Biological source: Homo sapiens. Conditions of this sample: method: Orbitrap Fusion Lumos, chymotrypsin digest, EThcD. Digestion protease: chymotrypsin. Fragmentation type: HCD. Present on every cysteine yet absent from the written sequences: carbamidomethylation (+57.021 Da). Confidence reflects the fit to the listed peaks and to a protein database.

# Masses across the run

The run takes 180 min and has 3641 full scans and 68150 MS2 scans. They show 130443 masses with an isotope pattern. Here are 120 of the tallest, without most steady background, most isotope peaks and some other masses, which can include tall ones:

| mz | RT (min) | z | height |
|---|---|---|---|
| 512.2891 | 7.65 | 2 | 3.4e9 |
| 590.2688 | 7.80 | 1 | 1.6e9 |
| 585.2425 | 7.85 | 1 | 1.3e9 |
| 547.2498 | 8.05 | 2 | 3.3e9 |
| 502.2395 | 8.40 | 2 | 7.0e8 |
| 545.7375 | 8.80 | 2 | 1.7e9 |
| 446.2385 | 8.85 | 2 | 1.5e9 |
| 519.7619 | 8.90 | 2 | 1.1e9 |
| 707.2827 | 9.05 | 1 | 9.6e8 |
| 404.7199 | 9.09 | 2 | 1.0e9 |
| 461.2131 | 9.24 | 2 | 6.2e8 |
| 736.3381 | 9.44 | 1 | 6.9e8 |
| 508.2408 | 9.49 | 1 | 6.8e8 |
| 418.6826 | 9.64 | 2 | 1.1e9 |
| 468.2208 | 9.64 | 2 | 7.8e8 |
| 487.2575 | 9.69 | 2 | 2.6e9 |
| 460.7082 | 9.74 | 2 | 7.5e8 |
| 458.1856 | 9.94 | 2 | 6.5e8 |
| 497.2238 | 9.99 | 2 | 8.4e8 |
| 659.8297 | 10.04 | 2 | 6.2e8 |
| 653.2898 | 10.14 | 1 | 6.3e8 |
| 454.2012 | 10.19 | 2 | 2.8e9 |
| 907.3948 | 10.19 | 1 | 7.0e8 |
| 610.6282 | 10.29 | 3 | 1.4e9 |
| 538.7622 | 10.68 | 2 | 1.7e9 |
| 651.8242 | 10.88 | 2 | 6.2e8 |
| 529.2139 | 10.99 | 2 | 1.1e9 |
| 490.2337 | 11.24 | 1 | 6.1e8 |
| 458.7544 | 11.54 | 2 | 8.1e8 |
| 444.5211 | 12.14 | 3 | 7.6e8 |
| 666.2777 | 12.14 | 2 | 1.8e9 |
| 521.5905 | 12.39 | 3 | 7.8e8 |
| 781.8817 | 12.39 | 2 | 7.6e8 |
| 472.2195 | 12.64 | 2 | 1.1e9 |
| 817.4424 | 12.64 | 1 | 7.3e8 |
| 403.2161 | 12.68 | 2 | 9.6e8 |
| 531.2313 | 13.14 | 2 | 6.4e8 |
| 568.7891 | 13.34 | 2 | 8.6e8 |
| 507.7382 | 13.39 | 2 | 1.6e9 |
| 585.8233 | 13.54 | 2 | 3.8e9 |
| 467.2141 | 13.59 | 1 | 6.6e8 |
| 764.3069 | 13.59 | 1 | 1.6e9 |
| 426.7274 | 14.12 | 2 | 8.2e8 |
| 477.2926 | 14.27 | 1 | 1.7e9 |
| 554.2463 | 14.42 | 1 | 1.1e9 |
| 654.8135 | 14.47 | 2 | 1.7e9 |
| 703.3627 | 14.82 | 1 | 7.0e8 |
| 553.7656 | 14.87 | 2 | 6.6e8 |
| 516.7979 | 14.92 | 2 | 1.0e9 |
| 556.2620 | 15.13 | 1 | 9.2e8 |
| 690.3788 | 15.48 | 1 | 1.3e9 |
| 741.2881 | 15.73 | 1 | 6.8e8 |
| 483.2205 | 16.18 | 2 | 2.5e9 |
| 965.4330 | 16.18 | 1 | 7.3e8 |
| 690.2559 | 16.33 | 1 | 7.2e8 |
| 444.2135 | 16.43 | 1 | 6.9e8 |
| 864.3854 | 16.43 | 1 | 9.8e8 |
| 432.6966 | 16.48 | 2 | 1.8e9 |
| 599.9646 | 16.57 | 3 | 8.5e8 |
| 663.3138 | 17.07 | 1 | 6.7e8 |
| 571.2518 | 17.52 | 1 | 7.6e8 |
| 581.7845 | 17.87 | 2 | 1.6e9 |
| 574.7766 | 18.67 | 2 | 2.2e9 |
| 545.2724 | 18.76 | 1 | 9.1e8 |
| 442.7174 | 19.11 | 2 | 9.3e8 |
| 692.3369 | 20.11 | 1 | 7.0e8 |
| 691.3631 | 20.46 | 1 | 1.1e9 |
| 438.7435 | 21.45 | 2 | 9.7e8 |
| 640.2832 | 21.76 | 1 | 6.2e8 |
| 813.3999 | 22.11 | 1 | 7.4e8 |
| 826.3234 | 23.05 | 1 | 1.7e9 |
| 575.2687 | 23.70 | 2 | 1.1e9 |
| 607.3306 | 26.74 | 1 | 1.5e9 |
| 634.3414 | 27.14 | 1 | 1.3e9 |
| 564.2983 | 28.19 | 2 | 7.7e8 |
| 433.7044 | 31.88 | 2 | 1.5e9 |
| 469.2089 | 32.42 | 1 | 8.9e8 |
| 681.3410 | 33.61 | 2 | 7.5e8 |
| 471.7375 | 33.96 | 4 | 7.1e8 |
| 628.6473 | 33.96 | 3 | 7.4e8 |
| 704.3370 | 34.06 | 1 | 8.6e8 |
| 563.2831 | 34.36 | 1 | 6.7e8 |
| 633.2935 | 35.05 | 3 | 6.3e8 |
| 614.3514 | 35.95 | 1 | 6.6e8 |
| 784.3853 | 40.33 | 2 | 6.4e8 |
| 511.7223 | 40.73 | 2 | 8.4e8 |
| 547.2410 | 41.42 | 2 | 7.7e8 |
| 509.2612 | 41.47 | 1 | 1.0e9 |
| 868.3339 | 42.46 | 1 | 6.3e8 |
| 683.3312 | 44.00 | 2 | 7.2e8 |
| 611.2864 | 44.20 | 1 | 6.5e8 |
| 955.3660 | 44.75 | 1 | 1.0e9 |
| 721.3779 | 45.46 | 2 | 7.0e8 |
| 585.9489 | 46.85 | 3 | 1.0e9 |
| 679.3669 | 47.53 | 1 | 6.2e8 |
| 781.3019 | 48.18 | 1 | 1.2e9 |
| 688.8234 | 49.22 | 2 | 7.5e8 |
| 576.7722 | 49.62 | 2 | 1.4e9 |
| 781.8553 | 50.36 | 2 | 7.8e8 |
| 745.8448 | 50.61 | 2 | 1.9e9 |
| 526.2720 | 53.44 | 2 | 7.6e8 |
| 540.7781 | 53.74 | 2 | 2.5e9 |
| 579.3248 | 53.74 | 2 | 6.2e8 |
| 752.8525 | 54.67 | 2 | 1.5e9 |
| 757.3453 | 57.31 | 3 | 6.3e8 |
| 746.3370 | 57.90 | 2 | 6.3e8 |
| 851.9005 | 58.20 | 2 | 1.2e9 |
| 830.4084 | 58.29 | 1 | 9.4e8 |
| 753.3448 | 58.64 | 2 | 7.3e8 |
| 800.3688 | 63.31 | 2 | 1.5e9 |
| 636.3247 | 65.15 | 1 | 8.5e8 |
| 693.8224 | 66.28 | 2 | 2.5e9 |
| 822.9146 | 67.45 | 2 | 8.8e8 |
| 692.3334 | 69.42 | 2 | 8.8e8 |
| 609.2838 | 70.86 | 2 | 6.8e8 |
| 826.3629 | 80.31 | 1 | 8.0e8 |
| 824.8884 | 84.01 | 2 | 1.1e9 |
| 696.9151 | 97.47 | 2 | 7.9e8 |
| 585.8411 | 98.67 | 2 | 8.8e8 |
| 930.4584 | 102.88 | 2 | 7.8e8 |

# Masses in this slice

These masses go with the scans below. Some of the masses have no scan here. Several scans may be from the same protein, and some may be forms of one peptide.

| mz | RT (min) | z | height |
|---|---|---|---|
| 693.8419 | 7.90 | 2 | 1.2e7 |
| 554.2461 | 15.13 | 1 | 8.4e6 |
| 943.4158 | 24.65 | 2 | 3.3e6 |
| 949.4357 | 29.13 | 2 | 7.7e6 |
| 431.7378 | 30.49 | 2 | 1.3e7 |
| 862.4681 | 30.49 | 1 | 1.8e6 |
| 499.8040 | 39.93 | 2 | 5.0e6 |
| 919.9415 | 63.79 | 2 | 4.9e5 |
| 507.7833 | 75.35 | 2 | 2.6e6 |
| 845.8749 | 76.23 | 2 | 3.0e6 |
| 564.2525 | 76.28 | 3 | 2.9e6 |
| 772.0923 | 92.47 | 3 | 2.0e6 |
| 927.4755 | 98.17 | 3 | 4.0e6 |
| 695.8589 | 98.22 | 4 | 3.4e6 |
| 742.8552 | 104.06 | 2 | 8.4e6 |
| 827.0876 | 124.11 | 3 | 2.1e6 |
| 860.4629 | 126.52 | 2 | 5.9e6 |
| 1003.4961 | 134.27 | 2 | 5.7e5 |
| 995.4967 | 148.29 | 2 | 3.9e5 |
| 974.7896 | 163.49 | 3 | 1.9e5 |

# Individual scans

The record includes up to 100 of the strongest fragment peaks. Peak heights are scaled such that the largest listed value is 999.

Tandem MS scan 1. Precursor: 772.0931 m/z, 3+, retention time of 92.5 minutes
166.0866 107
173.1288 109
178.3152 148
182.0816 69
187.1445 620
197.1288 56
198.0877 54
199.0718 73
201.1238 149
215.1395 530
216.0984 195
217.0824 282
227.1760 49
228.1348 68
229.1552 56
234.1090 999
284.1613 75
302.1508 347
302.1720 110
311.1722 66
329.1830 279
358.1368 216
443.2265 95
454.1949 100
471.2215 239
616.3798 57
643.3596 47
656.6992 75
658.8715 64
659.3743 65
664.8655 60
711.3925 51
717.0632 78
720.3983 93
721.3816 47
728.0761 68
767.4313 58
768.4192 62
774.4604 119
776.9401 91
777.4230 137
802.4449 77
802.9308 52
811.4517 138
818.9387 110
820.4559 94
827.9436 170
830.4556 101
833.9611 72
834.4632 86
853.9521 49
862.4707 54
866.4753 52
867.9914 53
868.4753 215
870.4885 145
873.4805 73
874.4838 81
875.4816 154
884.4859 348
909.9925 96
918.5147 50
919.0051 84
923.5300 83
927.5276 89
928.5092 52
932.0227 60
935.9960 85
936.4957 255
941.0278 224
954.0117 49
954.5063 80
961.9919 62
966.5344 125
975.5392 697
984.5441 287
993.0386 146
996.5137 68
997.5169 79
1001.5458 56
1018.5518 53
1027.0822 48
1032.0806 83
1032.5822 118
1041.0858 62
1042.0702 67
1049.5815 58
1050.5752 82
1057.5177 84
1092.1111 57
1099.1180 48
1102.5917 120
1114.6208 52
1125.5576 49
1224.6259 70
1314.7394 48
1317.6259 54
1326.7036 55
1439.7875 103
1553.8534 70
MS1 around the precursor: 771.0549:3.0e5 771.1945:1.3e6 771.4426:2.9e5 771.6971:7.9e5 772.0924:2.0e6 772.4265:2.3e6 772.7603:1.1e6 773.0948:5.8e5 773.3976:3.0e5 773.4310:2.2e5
Peptide matches: unassigned

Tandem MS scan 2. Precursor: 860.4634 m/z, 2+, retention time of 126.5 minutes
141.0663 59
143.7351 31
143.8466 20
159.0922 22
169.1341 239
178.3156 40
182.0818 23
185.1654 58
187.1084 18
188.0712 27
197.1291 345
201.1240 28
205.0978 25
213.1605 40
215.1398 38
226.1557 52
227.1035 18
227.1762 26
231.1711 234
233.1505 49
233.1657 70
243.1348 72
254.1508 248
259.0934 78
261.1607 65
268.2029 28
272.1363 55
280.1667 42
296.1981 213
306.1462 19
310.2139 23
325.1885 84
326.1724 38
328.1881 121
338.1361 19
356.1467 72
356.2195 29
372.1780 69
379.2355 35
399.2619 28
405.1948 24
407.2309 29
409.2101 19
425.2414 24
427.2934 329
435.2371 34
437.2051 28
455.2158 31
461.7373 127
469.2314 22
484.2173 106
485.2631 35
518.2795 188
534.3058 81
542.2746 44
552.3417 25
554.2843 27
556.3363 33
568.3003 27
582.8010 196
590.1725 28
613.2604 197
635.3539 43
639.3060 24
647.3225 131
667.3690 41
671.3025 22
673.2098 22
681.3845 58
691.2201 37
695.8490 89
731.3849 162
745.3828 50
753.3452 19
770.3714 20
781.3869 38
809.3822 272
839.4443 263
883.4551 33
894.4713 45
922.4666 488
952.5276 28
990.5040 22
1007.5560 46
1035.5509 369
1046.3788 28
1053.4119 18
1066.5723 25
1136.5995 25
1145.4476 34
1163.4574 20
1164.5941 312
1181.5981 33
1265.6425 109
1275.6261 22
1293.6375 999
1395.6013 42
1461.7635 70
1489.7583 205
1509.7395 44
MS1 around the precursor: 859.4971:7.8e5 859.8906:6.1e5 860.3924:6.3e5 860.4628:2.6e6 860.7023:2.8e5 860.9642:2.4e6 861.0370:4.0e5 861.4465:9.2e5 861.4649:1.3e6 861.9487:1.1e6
Peptide matches:
1. RDPDEPVLLEEPVVL 0.99
Explained peaks: y2 at 231.1711, y4 at 427.2934, y5 at 556.3363, b2 at 272.1363, b4 at 484.2173, b5 at 613.2604, b7 at 809.3822, b7^2 at 405.1948, b8 at 922.4666, b8^2 at 461.7373, b9 at 1035.5509, b9^2 at 518.2795, b10 at 1164.5941, b10^2 at 582.8010, b11 at 1293.6375, b11^2 at 647.3225, b12^2 at 695.8490, b13 at 1489.7583, b13^2 at 745.3828, y2-H2O at 213.1605, y6-H2O at 667.3690, b11-H2O at 1275.6261, a7 at 781.3869, a8 at 894.4713, a9 at 1007.5560, a10 at 1136.5995, a11 at 1265.6425, a13 at 1461.7635, internal-PV-CO at 169.1341, internal-PV at 197.1291, internal-LE-CO at 215.1398, internal-EP at 227.1035, internal-LL at 227.1762, internal-LE at 243.1348, internal-EE at 259.0934, internal-PVV at 296.1981, internal-PVL at 310.2139, internal-EPV at 326.1724, internal-EEP-H2O at 338.1361, internal-EEP at 356.1467, internal-LLE at 356.2195, internal-LEE at 372.1780, internal-EPVV at 425.2414, internal-EEPV at 455.2158, internal-LEEP at 469.2314, internal-LLEE at 485.2631, internal-PVLLE at 552.3417, internal-PVLLEE at 681.3845

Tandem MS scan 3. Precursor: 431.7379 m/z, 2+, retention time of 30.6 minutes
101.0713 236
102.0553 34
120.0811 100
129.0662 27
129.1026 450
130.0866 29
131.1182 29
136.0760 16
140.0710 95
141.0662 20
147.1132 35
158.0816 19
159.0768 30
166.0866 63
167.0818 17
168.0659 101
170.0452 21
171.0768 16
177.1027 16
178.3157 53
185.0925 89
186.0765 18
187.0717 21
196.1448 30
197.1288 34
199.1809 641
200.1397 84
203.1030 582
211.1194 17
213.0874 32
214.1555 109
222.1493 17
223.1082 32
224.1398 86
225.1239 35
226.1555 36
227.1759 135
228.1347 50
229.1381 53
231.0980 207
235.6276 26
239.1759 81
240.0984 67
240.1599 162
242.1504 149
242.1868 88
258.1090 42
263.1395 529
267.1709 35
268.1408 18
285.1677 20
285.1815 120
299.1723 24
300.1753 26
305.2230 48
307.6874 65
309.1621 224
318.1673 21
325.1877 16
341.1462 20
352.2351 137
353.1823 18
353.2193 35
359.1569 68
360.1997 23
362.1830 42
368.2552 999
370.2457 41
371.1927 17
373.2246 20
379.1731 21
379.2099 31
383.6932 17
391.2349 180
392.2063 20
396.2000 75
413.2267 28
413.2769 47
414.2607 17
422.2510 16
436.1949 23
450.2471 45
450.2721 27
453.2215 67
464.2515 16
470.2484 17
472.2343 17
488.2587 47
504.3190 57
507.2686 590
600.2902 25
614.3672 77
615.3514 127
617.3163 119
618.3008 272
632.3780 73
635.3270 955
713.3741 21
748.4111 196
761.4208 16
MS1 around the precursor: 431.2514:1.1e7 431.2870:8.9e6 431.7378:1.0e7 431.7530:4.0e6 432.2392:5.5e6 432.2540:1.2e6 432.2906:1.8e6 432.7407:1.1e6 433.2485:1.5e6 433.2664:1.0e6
Peptide matches:
1. TEQLKPF 0.99
Explained peaks: y1 at 166.0866, y2 at 263.1395, y3 at 391.2349, y4 at 504.3190, y5 at 632.3780, y6 at 761.4208, b2 at 231.0980, b3 at 359.1569, y3-H2O at 373.2246, y5-NH3 at 615.3514, b2-H2O at 213.0874, b3-H2O at 341.1462, a2 at 203.1030, internal-EQL-H2O at 353.1823, internal-QLK at 370.2457, internal-EQL at 371.1927, imm. Q at 101.0713, imm. E at 102.0553, imm. F at 120.0811

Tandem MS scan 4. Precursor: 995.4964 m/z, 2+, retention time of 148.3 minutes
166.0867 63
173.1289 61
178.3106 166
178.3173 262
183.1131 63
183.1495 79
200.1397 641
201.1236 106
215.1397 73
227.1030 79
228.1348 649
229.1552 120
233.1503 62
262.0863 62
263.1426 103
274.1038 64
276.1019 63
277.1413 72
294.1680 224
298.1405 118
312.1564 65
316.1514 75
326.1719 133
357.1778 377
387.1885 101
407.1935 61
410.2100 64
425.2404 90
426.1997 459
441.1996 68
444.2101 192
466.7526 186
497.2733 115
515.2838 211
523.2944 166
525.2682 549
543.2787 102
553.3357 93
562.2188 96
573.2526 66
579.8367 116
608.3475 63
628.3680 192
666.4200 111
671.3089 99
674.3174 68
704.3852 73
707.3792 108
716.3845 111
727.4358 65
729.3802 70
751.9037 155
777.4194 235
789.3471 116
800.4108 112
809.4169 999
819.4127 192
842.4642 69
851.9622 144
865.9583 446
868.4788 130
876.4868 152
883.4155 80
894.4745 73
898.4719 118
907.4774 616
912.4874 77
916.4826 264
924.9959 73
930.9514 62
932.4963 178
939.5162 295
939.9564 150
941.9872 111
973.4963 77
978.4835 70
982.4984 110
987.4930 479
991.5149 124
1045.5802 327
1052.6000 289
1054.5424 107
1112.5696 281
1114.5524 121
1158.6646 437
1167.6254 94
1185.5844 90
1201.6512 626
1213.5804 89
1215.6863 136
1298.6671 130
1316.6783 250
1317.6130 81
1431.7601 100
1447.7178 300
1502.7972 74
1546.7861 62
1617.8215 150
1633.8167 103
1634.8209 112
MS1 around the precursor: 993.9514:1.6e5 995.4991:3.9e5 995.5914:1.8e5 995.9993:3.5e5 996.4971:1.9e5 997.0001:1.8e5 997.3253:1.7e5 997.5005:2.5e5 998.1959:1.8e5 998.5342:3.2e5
Peptide matches:
1. NIESVMDPIDVKISDAIM 0.99
Explained peaks: y2 at 263.1426, y7 at 777.4194, y8 at 876.4868, y9 at 991.5149, y11 at 1201.6512, y12 at 1316.6783, y13 at 1447.7178, y14 at 1546.7861, y15 at 1633.8167, b2 at 228.1348, b3 at 357.1778, b4 at 444.2101, b5 at 543.2787, b6 at 674.3174, b7 at 789.3471, b11 at 1213.5804, y9-H2O at 973.4963, y12-H2O at 1298.6671, b4-H2O at 426.1997, b5-H2O at 525.2682, a2 at 200.1397, a5 at 515.2838, a11 at 1185.5844, internal-SDA at 274.1038, internal-ESV-H2O at 298.1405, internal-ESV at 316.1514, internal-DPI at 326.1719, internal-ISDA at 387.1885, internal-PIDV at 425.2404, internal-DPID at 441.1996, internal-PIDVK at 553.3357, internal-PIDVKI at 666.4200, y15 iso1 at 1634.8209

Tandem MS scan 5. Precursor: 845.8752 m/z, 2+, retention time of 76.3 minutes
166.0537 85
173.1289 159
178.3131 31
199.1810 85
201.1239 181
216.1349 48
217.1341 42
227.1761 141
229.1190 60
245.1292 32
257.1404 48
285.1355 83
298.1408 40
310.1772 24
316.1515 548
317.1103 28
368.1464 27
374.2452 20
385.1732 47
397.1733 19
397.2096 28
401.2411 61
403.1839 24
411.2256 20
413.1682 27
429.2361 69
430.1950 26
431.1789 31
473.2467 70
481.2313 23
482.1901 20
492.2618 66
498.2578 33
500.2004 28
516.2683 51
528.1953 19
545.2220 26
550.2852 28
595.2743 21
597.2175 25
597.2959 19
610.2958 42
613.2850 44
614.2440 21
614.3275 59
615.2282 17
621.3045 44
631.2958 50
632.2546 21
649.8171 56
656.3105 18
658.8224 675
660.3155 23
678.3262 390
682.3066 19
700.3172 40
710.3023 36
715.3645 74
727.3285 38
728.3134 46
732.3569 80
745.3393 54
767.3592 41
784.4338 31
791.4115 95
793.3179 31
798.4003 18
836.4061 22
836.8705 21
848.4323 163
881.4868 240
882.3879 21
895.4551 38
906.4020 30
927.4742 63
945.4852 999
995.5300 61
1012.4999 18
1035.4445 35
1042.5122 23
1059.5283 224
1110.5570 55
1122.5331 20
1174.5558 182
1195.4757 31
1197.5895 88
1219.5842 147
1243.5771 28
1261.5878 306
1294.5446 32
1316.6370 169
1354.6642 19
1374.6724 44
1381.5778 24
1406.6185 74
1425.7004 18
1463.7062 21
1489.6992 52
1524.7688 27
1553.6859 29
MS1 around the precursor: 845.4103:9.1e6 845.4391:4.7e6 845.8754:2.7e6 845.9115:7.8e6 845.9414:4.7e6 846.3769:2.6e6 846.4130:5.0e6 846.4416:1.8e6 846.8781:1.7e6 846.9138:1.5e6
Peptide matches:
1. HFTDEYLECVSKY 0.90
Explained peaks: y2 at 310.1772, y3 at 397.2096, y5 at 656.3105, y11 at 1406.6185, y12 at 1553.6859, b2 at 285.1355, b6 at 793.3179, b7 at 906.4020, b8 at 1035.4445, b9 at 1195.4757, b10 at 1294.5446, b11 at 1381.5778, a2 at 257.1404, precursor-H2O^2 at 836.8705

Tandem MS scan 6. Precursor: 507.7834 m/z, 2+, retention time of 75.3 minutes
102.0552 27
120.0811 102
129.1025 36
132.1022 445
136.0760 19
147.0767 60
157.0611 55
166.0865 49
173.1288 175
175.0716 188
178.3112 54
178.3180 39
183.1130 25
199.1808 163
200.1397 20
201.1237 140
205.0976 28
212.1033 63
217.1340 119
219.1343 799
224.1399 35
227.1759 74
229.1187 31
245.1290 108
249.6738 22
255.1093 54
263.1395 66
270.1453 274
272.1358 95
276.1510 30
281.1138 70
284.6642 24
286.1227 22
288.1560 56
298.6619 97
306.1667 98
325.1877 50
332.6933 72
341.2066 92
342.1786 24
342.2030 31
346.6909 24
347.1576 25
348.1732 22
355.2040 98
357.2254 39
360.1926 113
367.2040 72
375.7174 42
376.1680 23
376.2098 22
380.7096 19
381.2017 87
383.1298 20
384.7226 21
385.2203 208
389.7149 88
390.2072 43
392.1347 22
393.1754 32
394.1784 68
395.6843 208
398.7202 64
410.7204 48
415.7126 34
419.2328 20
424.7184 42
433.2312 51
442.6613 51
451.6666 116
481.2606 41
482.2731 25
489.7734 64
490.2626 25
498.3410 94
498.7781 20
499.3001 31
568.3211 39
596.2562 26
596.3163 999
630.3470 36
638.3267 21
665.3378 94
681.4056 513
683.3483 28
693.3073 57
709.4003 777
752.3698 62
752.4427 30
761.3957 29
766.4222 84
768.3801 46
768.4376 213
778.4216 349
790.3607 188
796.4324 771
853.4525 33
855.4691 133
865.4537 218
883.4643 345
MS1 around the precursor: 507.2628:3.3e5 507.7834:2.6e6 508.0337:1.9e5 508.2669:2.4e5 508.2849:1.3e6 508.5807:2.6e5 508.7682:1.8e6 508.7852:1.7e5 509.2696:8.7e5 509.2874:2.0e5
Peptide matches:
1. DRLPNLSSL 0.95
Explained peaks: y1 at 132.1022, y2 at 219.1343, y3 at 306.1667, y6 at 630.3470, b2 at 272.1358, b3 at 385.2203, b4 at 482.2731, b5 at 596.3163, b5^2 at 298.6619, b6 at 709.4003, b6^2 at 355.2040, b7 at 796.4324, b7^2 at 398.7202, b8 at 883.4643, y2-H2O at 201.1237, y3-H2O at 288.1560, b2-NH3 at 255.1093, b6-NH3^2 at 346.6909, b7-H2O at 778.4216, b7-H2O^2 at 389.7149, b7-NH3^2 at 390.2072, b8-H2O at 865.4537, b8-H2O^2 at 433.2312, a3 at 357.2254, a5 at 568.3211, a6 at 681.4056, a7 at 768.4376, a8 at 855.4691, precursor-H2O^2 at 498.7781, internal-SS-CO at 147.0767, internal-SS-H2O at 157.0611, internal-SS at 175.0716, internal-PN at 212.1033, internal-LPN at 325.1877

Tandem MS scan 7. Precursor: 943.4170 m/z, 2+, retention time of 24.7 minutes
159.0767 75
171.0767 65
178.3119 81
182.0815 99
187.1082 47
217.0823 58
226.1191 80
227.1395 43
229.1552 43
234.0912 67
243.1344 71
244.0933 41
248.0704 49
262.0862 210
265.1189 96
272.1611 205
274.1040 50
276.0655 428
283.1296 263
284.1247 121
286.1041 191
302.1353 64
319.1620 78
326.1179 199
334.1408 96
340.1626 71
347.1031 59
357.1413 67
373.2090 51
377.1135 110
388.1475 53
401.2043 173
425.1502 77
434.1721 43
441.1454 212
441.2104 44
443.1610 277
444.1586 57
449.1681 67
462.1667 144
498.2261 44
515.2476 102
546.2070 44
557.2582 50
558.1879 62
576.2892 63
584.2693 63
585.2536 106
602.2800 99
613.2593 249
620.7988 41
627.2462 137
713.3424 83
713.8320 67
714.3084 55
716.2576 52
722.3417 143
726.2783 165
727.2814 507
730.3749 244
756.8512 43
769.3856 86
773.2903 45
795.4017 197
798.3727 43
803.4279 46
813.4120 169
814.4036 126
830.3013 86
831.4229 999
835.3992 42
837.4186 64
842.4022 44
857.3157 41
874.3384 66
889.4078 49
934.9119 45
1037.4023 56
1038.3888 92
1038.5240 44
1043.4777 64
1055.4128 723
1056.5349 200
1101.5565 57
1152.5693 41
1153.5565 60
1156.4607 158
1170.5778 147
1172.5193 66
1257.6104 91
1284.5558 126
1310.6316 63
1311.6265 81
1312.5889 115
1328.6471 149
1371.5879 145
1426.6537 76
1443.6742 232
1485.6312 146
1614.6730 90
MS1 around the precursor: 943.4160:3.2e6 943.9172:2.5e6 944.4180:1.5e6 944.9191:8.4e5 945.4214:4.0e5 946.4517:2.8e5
Peptide matches:
1. TGIENSKTPQNSADCTY 0.99
Explained peaks: y1 at 182.0815, y2 at 283.1296, y3 at 443.1610, y4 at 558.1879, y6 at 716.2576, y7 at 830.3013, y9 at 1055.4128, y10 at 1156.4607, y11 at 1284.5558, y12 at 1371.5879, y13 at 1485.6312, y14 at 1614.6730, b2 at 159.0767, b3 at 272.1611, b4 at 401.2043, b5 at 515.2476, b6 at 602.2800, b7 at 730.3749, b8 at 831.4229, b10 at 1056.5349, b11 at 1170.5778, b12 at 1257.6104, b13 at 1328.6471, b14 at 1443.6742, b14^2 at 722.3417, y2-H2O at 265.1189, y3-H2O at 425.1502, y9-H2O at 1037.4023, y9-NH3 at 1038.3888, b5-NH3 at 498.2261, b6-H2O at 584.2693, b6-NH3 at 585.2536, b7-NH3 at 713.3424, b8-H2O at 813.4120, b8-NH3 at 814.4036, b10-H2O at 1038.5240, b11-H2O at 1152.5693, b11-NH3 at 1153.5565, b12-NH3^2 at 620.7988, b13-H2O at 1310.6316, b13-NH3 at 1311.6265, b14-NH3 at 1426.6537, b14-NH3^2 at 713.8320, a4 at 373.2090, a8 at 803.4279, precursor-NH3^2 at 934.9119, internal-PQ at 226.1191, internal-CT-CO at 234.0912, internal-IE at 243.1344, internal-EN at 244.0933, internal-DC-CO at 248.0704, internal-CT at 262.0862, internal-SAD at 274.1040, internal-DC at 276.0655, internal-PQN at 340.1626, internal-ADC at 347.1031, internal-DCT at 377.1135, internal-NSAD at 388.1475, internal-TPQN at 441.2104, internal-PQNSAD at 613.2593

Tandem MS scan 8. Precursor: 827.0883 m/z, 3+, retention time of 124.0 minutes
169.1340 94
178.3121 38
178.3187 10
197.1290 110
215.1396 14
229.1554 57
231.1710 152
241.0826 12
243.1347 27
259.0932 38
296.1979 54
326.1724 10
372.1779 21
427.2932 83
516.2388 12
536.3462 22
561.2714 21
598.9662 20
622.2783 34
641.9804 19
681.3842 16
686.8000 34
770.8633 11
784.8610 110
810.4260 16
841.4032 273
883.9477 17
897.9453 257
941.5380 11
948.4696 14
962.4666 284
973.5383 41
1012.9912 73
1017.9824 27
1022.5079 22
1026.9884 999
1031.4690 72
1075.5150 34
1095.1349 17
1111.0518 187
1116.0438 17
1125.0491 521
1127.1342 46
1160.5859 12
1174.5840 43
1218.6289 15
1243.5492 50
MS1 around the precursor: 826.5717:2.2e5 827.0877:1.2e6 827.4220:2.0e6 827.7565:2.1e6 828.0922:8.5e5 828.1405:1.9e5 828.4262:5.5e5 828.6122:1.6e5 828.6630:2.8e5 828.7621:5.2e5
Against scan 2, this peptide measures about 759.33 Da heavier. The peaks in common include that scan's y2 and y4. Moved by the same mass, divided by the ion's charge: scan 2's b2 to 1031.4690 (b9 here), b4 to 1243.5492 (b11 here), b7^2 to 784.8610 (b14^2 here), b8^2 to 841.4032 (b15^2 here), b9^2 to 897.9453 (b16^2 here).
Peptide matches:
1. GSSDRAWRDPDEPVLLEEPVVL 0.99
Explained peaks: y2 at 231.1710, y4 at 427.2932, b9 at 1031.4690, b9^2 at 516.2388, b11 at 1243.5492, b11^2 at 622.2783, b12^2 at 686.8000, b14^2 at 784.8610, b15^2 at 841.4032, b16^2 at 897.9453, b17^2 at 962.4666, b18^2 at 1026.9884, b19^2 at 1075.5150, b20^2 at 1125.0491, b21^2 at 1174.5840, b18-H2O^2 at 1017.9824, b20-H2O^2 at 1116.0438, internal-PV-CO at 169.1340, internal-PV at 197.1290, internal-LE-CO at 215.1396, internal-EE-H2O at 241.0826, internal-LE at 243.1347, internal-EE at 259.0932, internal-PVV at 296.1979, internal-EPV at 326.1724, internal-LEE at 372.1779, internal-PVLLEE at 681.3842

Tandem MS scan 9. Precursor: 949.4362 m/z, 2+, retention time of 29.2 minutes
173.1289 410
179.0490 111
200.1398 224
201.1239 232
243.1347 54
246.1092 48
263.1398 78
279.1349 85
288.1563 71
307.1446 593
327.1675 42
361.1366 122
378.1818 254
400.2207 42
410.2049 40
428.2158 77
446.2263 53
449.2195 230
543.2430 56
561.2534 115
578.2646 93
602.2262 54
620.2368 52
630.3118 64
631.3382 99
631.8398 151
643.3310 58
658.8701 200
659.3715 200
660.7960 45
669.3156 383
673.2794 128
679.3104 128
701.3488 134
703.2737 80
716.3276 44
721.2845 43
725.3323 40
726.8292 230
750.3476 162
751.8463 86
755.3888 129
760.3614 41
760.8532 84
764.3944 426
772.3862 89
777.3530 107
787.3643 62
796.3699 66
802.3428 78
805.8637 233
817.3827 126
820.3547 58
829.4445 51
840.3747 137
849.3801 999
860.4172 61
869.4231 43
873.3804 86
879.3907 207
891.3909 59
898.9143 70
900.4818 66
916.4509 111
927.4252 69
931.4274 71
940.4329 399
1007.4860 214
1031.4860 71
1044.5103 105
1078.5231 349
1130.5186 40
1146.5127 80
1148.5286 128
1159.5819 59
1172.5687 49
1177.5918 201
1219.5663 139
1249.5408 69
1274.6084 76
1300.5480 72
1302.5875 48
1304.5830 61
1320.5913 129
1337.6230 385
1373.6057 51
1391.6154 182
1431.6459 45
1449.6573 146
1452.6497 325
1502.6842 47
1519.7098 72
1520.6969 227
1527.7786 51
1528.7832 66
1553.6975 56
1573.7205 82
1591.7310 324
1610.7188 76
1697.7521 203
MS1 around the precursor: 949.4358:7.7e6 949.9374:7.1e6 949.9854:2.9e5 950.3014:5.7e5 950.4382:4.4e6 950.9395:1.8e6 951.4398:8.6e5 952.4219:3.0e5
Peptide matches: no peptide assigned

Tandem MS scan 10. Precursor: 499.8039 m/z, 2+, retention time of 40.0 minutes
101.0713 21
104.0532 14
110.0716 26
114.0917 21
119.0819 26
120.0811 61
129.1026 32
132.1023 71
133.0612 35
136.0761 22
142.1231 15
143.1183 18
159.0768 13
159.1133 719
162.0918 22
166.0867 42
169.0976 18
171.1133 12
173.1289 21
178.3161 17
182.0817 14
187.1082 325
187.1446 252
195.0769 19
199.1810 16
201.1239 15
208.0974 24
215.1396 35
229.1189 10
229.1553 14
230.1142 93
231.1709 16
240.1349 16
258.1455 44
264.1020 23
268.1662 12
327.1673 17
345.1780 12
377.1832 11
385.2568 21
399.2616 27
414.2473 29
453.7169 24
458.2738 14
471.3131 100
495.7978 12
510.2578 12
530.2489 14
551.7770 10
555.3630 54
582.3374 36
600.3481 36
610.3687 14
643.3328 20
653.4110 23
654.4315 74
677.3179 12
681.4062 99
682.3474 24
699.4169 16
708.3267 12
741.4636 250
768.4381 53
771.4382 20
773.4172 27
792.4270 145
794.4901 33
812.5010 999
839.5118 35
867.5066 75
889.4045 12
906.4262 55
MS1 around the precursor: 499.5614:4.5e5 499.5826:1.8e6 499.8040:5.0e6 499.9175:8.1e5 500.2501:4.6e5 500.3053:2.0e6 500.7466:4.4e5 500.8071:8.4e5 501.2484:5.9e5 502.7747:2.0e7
Peptide matches:
1. SVASVRPAVL 0.99
Explained peaks: y1 at 132.1023, y2 at 231.1709, y4 at 399.2616, y5 at 555.3630, y6 at 654.4315, y7 at 741.4636, y8 at 812.5010, b2 at 187.1082, b3 at 258.1455, b4 at 345.1780, b6 at 600.3481, b8 at 768.4381, b9 at 867.5066, y1-H2O at 114.0917, y8-H2O at 794.4901, b2-H2O at 169.0976, b3-H2O at 240.1349, b4-H2O at 327.1673, b6-H2O at 582.3374, a2 at 159.1133, a9 at 839.5118, internal-VA-CO at 143.1183, internal-AS at 159.0768, internal-VA at 171.1133, internal-PAV at 268.1662, internal-ASVR at 414.2473

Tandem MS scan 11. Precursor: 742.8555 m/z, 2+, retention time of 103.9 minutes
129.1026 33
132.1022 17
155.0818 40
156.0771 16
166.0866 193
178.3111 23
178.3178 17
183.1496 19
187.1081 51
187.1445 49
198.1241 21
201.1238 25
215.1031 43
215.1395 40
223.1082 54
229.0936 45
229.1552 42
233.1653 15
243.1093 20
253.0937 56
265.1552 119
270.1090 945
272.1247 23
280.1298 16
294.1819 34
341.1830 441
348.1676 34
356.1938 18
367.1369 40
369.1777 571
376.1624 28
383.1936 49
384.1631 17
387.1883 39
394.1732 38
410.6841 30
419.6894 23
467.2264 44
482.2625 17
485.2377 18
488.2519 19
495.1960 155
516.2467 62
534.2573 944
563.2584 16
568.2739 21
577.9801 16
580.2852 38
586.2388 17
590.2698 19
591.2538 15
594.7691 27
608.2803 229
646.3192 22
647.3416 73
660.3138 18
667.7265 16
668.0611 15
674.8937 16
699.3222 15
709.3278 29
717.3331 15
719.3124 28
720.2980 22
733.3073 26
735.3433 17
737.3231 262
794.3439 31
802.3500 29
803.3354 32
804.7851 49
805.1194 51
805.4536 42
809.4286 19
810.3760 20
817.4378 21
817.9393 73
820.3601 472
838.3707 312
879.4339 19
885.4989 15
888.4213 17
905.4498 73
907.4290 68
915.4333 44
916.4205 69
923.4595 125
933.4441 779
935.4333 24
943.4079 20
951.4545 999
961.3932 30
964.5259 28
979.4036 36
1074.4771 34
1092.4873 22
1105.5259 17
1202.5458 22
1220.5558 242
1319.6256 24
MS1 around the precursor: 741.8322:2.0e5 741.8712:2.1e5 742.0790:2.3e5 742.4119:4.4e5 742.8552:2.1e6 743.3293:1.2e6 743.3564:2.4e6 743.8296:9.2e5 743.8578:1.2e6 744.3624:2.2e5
Peptide matches:
1. DHNQLETLPGDVF 0.99
Explained peaks: y1 at 166.0866, y2 at 265.1552, y5 at 534.2573, y6 at 647.3416, b2 at 253.0937, b3 at 367.1369, b4 at 495.1960, b5 at 608.2803, b6 at 737.3231, b7 at 838.3707, b7^2 at 419.6894, b8 at 951.4545, b10 at 1105.5259, b11 at 1220.5558, b12 at 1319.6256, b12^2 at 660.3138, y5-H2O at 516.2467, b5-H2O at 590.2698, b5-NH3 at 591.2538, b6-H2O at 719.3124, b6-NH3 at 720.2980, b7-H2O at 820.3601, b7-H2O^2 at 410.6841, b8-H2O at 933.4441, b8-H2O^2 at 467.2264, b11-H2O at 1202.5458, a5 at 580.2852, a6 at 709.3278, a7 at 810.3760, a8 at 923.4595, internal-PG at 155.0818, internal-DV-CO at 187.1081, internal-TL-CO at 187.1445, internal-DV at 215.1031, internal-TL at 215.1395, internal-NQ at 243.1093, internal-PGD at 270.1090, internal-GDV at 272.1247, internal-NQL at 356.1938, internal-PGDV at 369.1777, internal-LPGD at 383.1936, internal-NQLE at 485.2377
Further peaks fit a co-eluting peptide: GGGGFGGGGFGGGGIGGGGF (2+, m/z 743.33): y2 at 223.1082, b4 at 229.0936, y3 at 280.1298, b5 at 376.1624, y5 at 394.1732, y10 at 735.3433, b14 at 979.4036, b15 at 1092.4873

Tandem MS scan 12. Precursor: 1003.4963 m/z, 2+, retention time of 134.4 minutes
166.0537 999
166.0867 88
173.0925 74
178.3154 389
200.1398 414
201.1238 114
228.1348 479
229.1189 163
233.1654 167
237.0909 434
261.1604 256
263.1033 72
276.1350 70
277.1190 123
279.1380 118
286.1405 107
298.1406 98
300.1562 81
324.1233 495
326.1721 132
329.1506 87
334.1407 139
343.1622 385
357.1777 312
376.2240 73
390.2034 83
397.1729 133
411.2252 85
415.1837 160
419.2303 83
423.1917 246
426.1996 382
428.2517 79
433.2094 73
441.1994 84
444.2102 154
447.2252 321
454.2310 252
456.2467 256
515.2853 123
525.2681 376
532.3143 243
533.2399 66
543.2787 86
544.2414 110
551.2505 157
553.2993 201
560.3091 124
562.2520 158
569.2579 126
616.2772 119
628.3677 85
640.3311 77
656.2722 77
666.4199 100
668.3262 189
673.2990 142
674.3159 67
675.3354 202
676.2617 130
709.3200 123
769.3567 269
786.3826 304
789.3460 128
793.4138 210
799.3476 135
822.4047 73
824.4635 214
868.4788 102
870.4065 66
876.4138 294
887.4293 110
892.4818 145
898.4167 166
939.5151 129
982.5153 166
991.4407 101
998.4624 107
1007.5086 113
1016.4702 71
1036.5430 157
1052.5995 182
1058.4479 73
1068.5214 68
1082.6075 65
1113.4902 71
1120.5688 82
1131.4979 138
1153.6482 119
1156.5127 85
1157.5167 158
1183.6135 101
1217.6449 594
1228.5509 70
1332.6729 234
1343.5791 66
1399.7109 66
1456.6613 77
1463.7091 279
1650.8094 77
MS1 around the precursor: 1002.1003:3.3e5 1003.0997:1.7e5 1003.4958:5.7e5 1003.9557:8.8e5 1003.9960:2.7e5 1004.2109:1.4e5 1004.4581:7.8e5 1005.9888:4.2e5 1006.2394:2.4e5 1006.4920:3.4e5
Compared with scan 4, the neutral mass is about 16.00 Da heavier. The peaks in common include scan 4's b2, b3, b4, b5, b6 and b7. Shifted by that mass: that scan's y2 to 279.1380, y7 to 793.4138, y8 to 892.4818, y9 to 1007.5086, y11 to 1217.6449.
Peptide matches:
1. NIESVMDPIDVKISDAIM(+15.99) 0.99
Explained peaks: y1 at 166.0537, y2 at 279.1380, y7 at 793.4138, y8 at 892.4818, y9 at 1007.5086, y11 at 1217.6449, y12 at 1332.6729, y13 at 1463.7091, b2 at 228.1348, b3 at 357.1777, b4 at 444.2102, b5 at 543.2787, b6 at 674.3159, b7 at 789.3460, y11-CH4SO at 1153.6482, y13-CH4SO at 1399.7109, b4-H2O at 426.1996, b5-H2O at 525.2681, a2 at 200.1398, a5 at 515.2853, internal-DAI at 300.1562, internal-DPI at 326.1721, internal-DPID at 441.1994, internal-PIDVKI at 666.4199

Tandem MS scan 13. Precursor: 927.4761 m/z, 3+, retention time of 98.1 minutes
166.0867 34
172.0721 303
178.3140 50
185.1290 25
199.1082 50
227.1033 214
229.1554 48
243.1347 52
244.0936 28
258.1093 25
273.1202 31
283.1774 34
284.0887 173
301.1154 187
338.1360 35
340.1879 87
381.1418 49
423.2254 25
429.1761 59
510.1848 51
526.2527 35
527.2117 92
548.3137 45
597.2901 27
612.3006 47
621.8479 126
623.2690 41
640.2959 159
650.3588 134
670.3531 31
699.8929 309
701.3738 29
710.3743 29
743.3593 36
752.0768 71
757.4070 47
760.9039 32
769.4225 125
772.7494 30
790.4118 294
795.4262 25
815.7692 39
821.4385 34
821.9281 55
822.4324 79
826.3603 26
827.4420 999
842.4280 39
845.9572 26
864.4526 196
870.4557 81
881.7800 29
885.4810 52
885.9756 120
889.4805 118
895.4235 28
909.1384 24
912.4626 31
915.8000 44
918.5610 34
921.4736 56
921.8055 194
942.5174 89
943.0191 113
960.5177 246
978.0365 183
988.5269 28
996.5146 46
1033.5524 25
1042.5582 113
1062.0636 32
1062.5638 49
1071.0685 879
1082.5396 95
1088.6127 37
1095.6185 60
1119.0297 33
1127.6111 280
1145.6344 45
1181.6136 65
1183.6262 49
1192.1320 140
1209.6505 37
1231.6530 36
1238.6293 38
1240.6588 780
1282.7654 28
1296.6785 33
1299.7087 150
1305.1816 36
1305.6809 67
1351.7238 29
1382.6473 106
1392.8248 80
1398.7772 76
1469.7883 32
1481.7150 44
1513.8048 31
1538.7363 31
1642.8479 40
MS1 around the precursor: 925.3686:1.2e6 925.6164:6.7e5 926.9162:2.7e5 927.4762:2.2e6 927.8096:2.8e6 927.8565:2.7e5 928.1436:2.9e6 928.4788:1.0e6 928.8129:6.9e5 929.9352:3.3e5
Peptide matches:
1. GNEPEIGEALKEDVGPGKAVPREELF 0.99
Explained peaks: y1 at 166.0867, y6 at 790.4118, y7 at 889.4805, y8 at 960.5177, y9 at 1088.6127, y10 at 1145.6344, y11^2 at 621.8479, y12 at 1299.7087, y12^2 at 650.3588, y13 at 1398.7772, y13^2 at 699.8929, y14 at 1513.8048, y14^2 at 757.4070, y15 at 1642.8479, y15^2 at 821.9281, y16^2 at 885.9756, y17^2 at 942.5174, y18^2 at 978.0365, y19^2 at 1042.5582, y20^2 at 1071.0685, y21^2 at 1127.6111, y22^2 at 1192.1320, y23^2 at 1240.6588, y23^3 at 827.4420, y24^2 at 1305.1816, y24^3 at 870.4557, b2 at 172.0721, b3 at 301.1154, b5 at 527.2117, b6 at 640.2959, b8 at 826.3603, b13 at 1382.6473, b14 at 1481.7150, b15 at 1538.7363, y19-H2O^2 at 1033.5524, y20-H2O^2 at 1062.0636, y20-NH3^2 at 1062.5638, y22-NH3^2 at 1183.6262, y23-H2O^2 at 1231.6530, y24-NH3^2 at 1296.6785, b3-NH3 at 284.0887, b4-NH3 at 381.1418, b5-NH3 at 510.1848, b6-NH3 at 623.2690, a3 at 273.1202, a6 at 612.3006, precursor-H2O^3 at 921.4736, precursor-NH3^3 at 921.8055, internal-AL at 185.1290, internal-EP-CO at 199.1082, internal-EP at 227.1033, internal-EI at 243.1347, internal-NE at 244.0936, internal-GEA at 258.1093, internal-PGK at 283.1774, internal-PEI at 340.1879, internal-PEIGE at 526.2527, internal-PEIGEA at 597.2901, y15^2 iso1 at 822.4324, y17^2 iso1 at 943.0191, y24^2 iso1 at 1305.6809

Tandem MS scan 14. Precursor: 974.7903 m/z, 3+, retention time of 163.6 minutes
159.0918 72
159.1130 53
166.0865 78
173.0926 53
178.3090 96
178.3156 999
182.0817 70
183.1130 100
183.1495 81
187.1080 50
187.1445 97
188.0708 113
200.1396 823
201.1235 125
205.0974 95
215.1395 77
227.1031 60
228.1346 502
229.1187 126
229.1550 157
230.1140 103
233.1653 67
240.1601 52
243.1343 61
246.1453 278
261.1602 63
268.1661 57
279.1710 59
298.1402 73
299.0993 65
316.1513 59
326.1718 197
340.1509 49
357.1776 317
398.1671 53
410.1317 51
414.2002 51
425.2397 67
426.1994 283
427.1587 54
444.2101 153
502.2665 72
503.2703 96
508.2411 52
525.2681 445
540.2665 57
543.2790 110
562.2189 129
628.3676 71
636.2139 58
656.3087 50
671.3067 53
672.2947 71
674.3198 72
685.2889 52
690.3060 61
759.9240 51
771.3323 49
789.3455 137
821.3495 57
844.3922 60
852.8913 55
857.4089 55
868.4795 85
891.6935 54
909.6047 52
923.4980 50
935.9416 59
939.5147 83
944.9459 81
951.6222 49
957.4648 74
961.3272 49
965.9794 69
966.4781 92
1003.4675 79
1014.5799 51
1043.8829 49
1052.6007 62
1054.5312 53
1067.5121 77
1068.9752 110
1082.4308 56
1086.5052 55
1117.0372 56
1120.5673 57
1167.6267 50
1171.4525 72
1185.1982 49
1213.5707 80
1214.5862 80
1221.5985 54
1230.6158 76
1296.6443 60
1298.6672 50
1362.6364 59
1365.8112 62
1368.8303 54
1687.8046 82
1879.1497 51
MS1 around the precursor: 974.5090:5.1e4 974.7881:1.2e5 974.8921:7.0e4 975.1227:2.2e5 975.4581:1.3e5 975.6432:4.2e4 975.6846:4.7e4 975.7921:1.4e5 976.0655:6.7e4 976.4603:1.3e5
Compared with scan 12, this peptide measures about 916.37 Da heavier. The peaks in common include that scan's b2, b3, b4, b5, b6 and b7. Moved by the same mass: scan 12's y1 to 1082.4308 (y9 here).
Peptide matches:
1. NIESVMDPIDVKISDAIM(+15.99)NMQDNSVQ 0.75
2. NIESVMDPIDVKISDAIMNM(+15.99)QDNSVQ 0.15
Same sequence; the site is what is uncertain.
Explained peaks (best match): y2 at 246.1453, y6 at 690.3060, y7 at 821.3495, y9 at 1082.4308, y19^2 at 1067.5121, b2 at 228.1346, b3 at 357.1776, b4 at 444.2101, b5 at 543.2790, b6 at 674.3198, b7 at 789.3455, b11 at 1213.5707, b20^2 at 1117.0372, y2-NH3 at 229.1187, y3-NH3 at 316.1513, y6-H2O at 672.2947, b3-NH3 at 340.1509, b4-H2O at 426.1994, b5-H2O at 525.2681, b6-H2O at 656.3087, b7-H2O at 771.3323, a2 at 200.1396, internal-DPI at 326.1718, internal-PIDV at 425.2397

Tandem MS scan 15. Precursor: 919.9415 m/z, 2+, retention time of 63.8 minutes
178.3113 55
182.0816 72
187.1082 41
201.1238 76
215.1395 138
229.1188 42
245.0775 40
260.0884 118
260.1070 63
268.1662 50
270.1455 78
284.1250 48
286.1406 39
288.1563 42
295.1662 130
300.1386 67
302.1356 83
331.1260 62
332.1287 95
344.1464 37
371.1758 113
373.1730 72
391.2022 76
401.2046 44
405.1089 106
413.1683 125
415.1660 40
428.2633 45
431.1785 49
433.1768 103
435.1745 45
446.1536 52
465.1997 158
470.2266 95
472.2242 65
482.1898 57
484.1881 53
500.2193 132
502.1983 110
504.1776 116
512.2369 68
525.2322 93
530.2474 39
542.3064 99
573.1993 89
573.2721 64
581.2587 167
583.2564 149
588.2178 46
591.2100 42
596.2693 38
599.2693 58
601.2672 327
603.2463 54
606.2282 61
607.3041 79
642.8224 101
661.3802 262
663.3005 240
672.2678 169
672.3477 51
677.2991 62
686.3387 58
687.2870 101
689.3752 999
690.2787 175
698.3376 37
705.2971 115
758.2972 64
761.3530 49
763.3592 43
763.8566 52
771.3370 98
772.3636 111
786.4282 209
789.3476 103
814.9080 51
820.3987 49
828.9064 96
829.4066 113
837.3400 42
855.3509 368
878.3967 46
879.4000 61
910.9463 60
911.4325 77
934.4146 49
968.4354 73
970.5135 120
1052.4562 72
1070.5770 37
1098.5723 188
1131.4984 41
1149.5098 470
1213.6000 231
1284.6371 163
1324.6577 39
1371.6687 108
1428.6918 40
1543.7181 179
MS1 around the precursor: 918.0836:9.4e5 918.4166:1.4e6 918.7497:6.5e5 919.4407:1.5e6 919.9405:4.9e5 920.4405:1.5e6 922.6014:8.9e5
Peptide matches: no reliable match

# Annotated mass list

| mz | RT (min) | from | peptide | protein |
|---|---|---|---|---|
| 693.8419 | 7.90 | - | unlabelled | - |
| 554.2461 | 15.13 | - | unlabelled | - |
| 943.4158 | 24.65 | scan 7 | TGIENSKTPQNSADCTY | - |
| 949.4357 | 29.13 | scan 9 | unlabelled | - |
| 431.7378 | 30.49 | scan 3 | TEQLKPF | GPC4 |
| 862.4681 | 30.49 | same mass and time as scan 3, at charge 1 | TEQLKPF | GPC4 |
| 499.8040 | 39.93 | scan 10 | SVASVRPAVL | AKR1A1 |
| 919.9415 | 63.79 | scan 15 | unlabelled | - |
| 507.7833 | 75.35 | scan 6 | DRLPNLSSL | GP5 |
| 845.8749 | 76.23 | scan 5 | HFTDEYLECVSKY | GPC4 |
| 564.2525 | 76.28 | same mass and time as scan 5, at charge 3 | HFTDEYLECVSKY | GPC4 |
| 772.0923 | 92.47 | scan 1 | unlabelled | - |
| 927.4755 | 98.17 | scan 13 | GNEPEIGEALKEDVGPGKAVPREELF | AKR1A1 |
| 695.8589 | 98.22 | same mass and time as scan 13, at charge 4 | GNEPEIGEALKEDVGPGKAVPREELF | AKR1A1 |
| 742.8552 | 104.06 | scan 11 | DHNQLETLPGDVF | GP5 |
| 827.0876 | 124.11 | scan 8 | GSSDRAWRDPDEPVLLEEPVVL | AKR1A1 |
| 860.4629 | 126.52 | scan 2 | RDPDEPVLLEEPVVL | AKR1A1 |
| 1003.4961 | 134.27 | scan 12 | NIESVMDPIDVKISDAIM(+15.99) | GPC4 |
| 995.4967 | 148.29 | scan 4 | NIESVMDPIDVKISDAIM | GPC4 |
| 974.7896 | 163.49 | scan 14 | NIESVMDPIDVKISDAIM(+15.99)NMQDNSVQ (site uncertain) | GPC4 |

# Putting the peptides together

- Scans 2, 8, 10 and 13: 4 peptides of Aldo-keto reductase family 1 member A1 (AKR1A1, P14550). These scans cover residues 51-76, 174-183 and 214-235 of its 325 residues.
- Scans 3, 4, 5, 12 and 14: 4 peptides of Glypican-4 (GPC4, O75487). These scans cover residues 181-200 and 307-332 of its 556 residues.
- Scans 6 and 11: 2 peptides of Platelet glycoprotein V (GP5, P40197). These scans cover residues 239-247 and 395-407 of its 560 residues.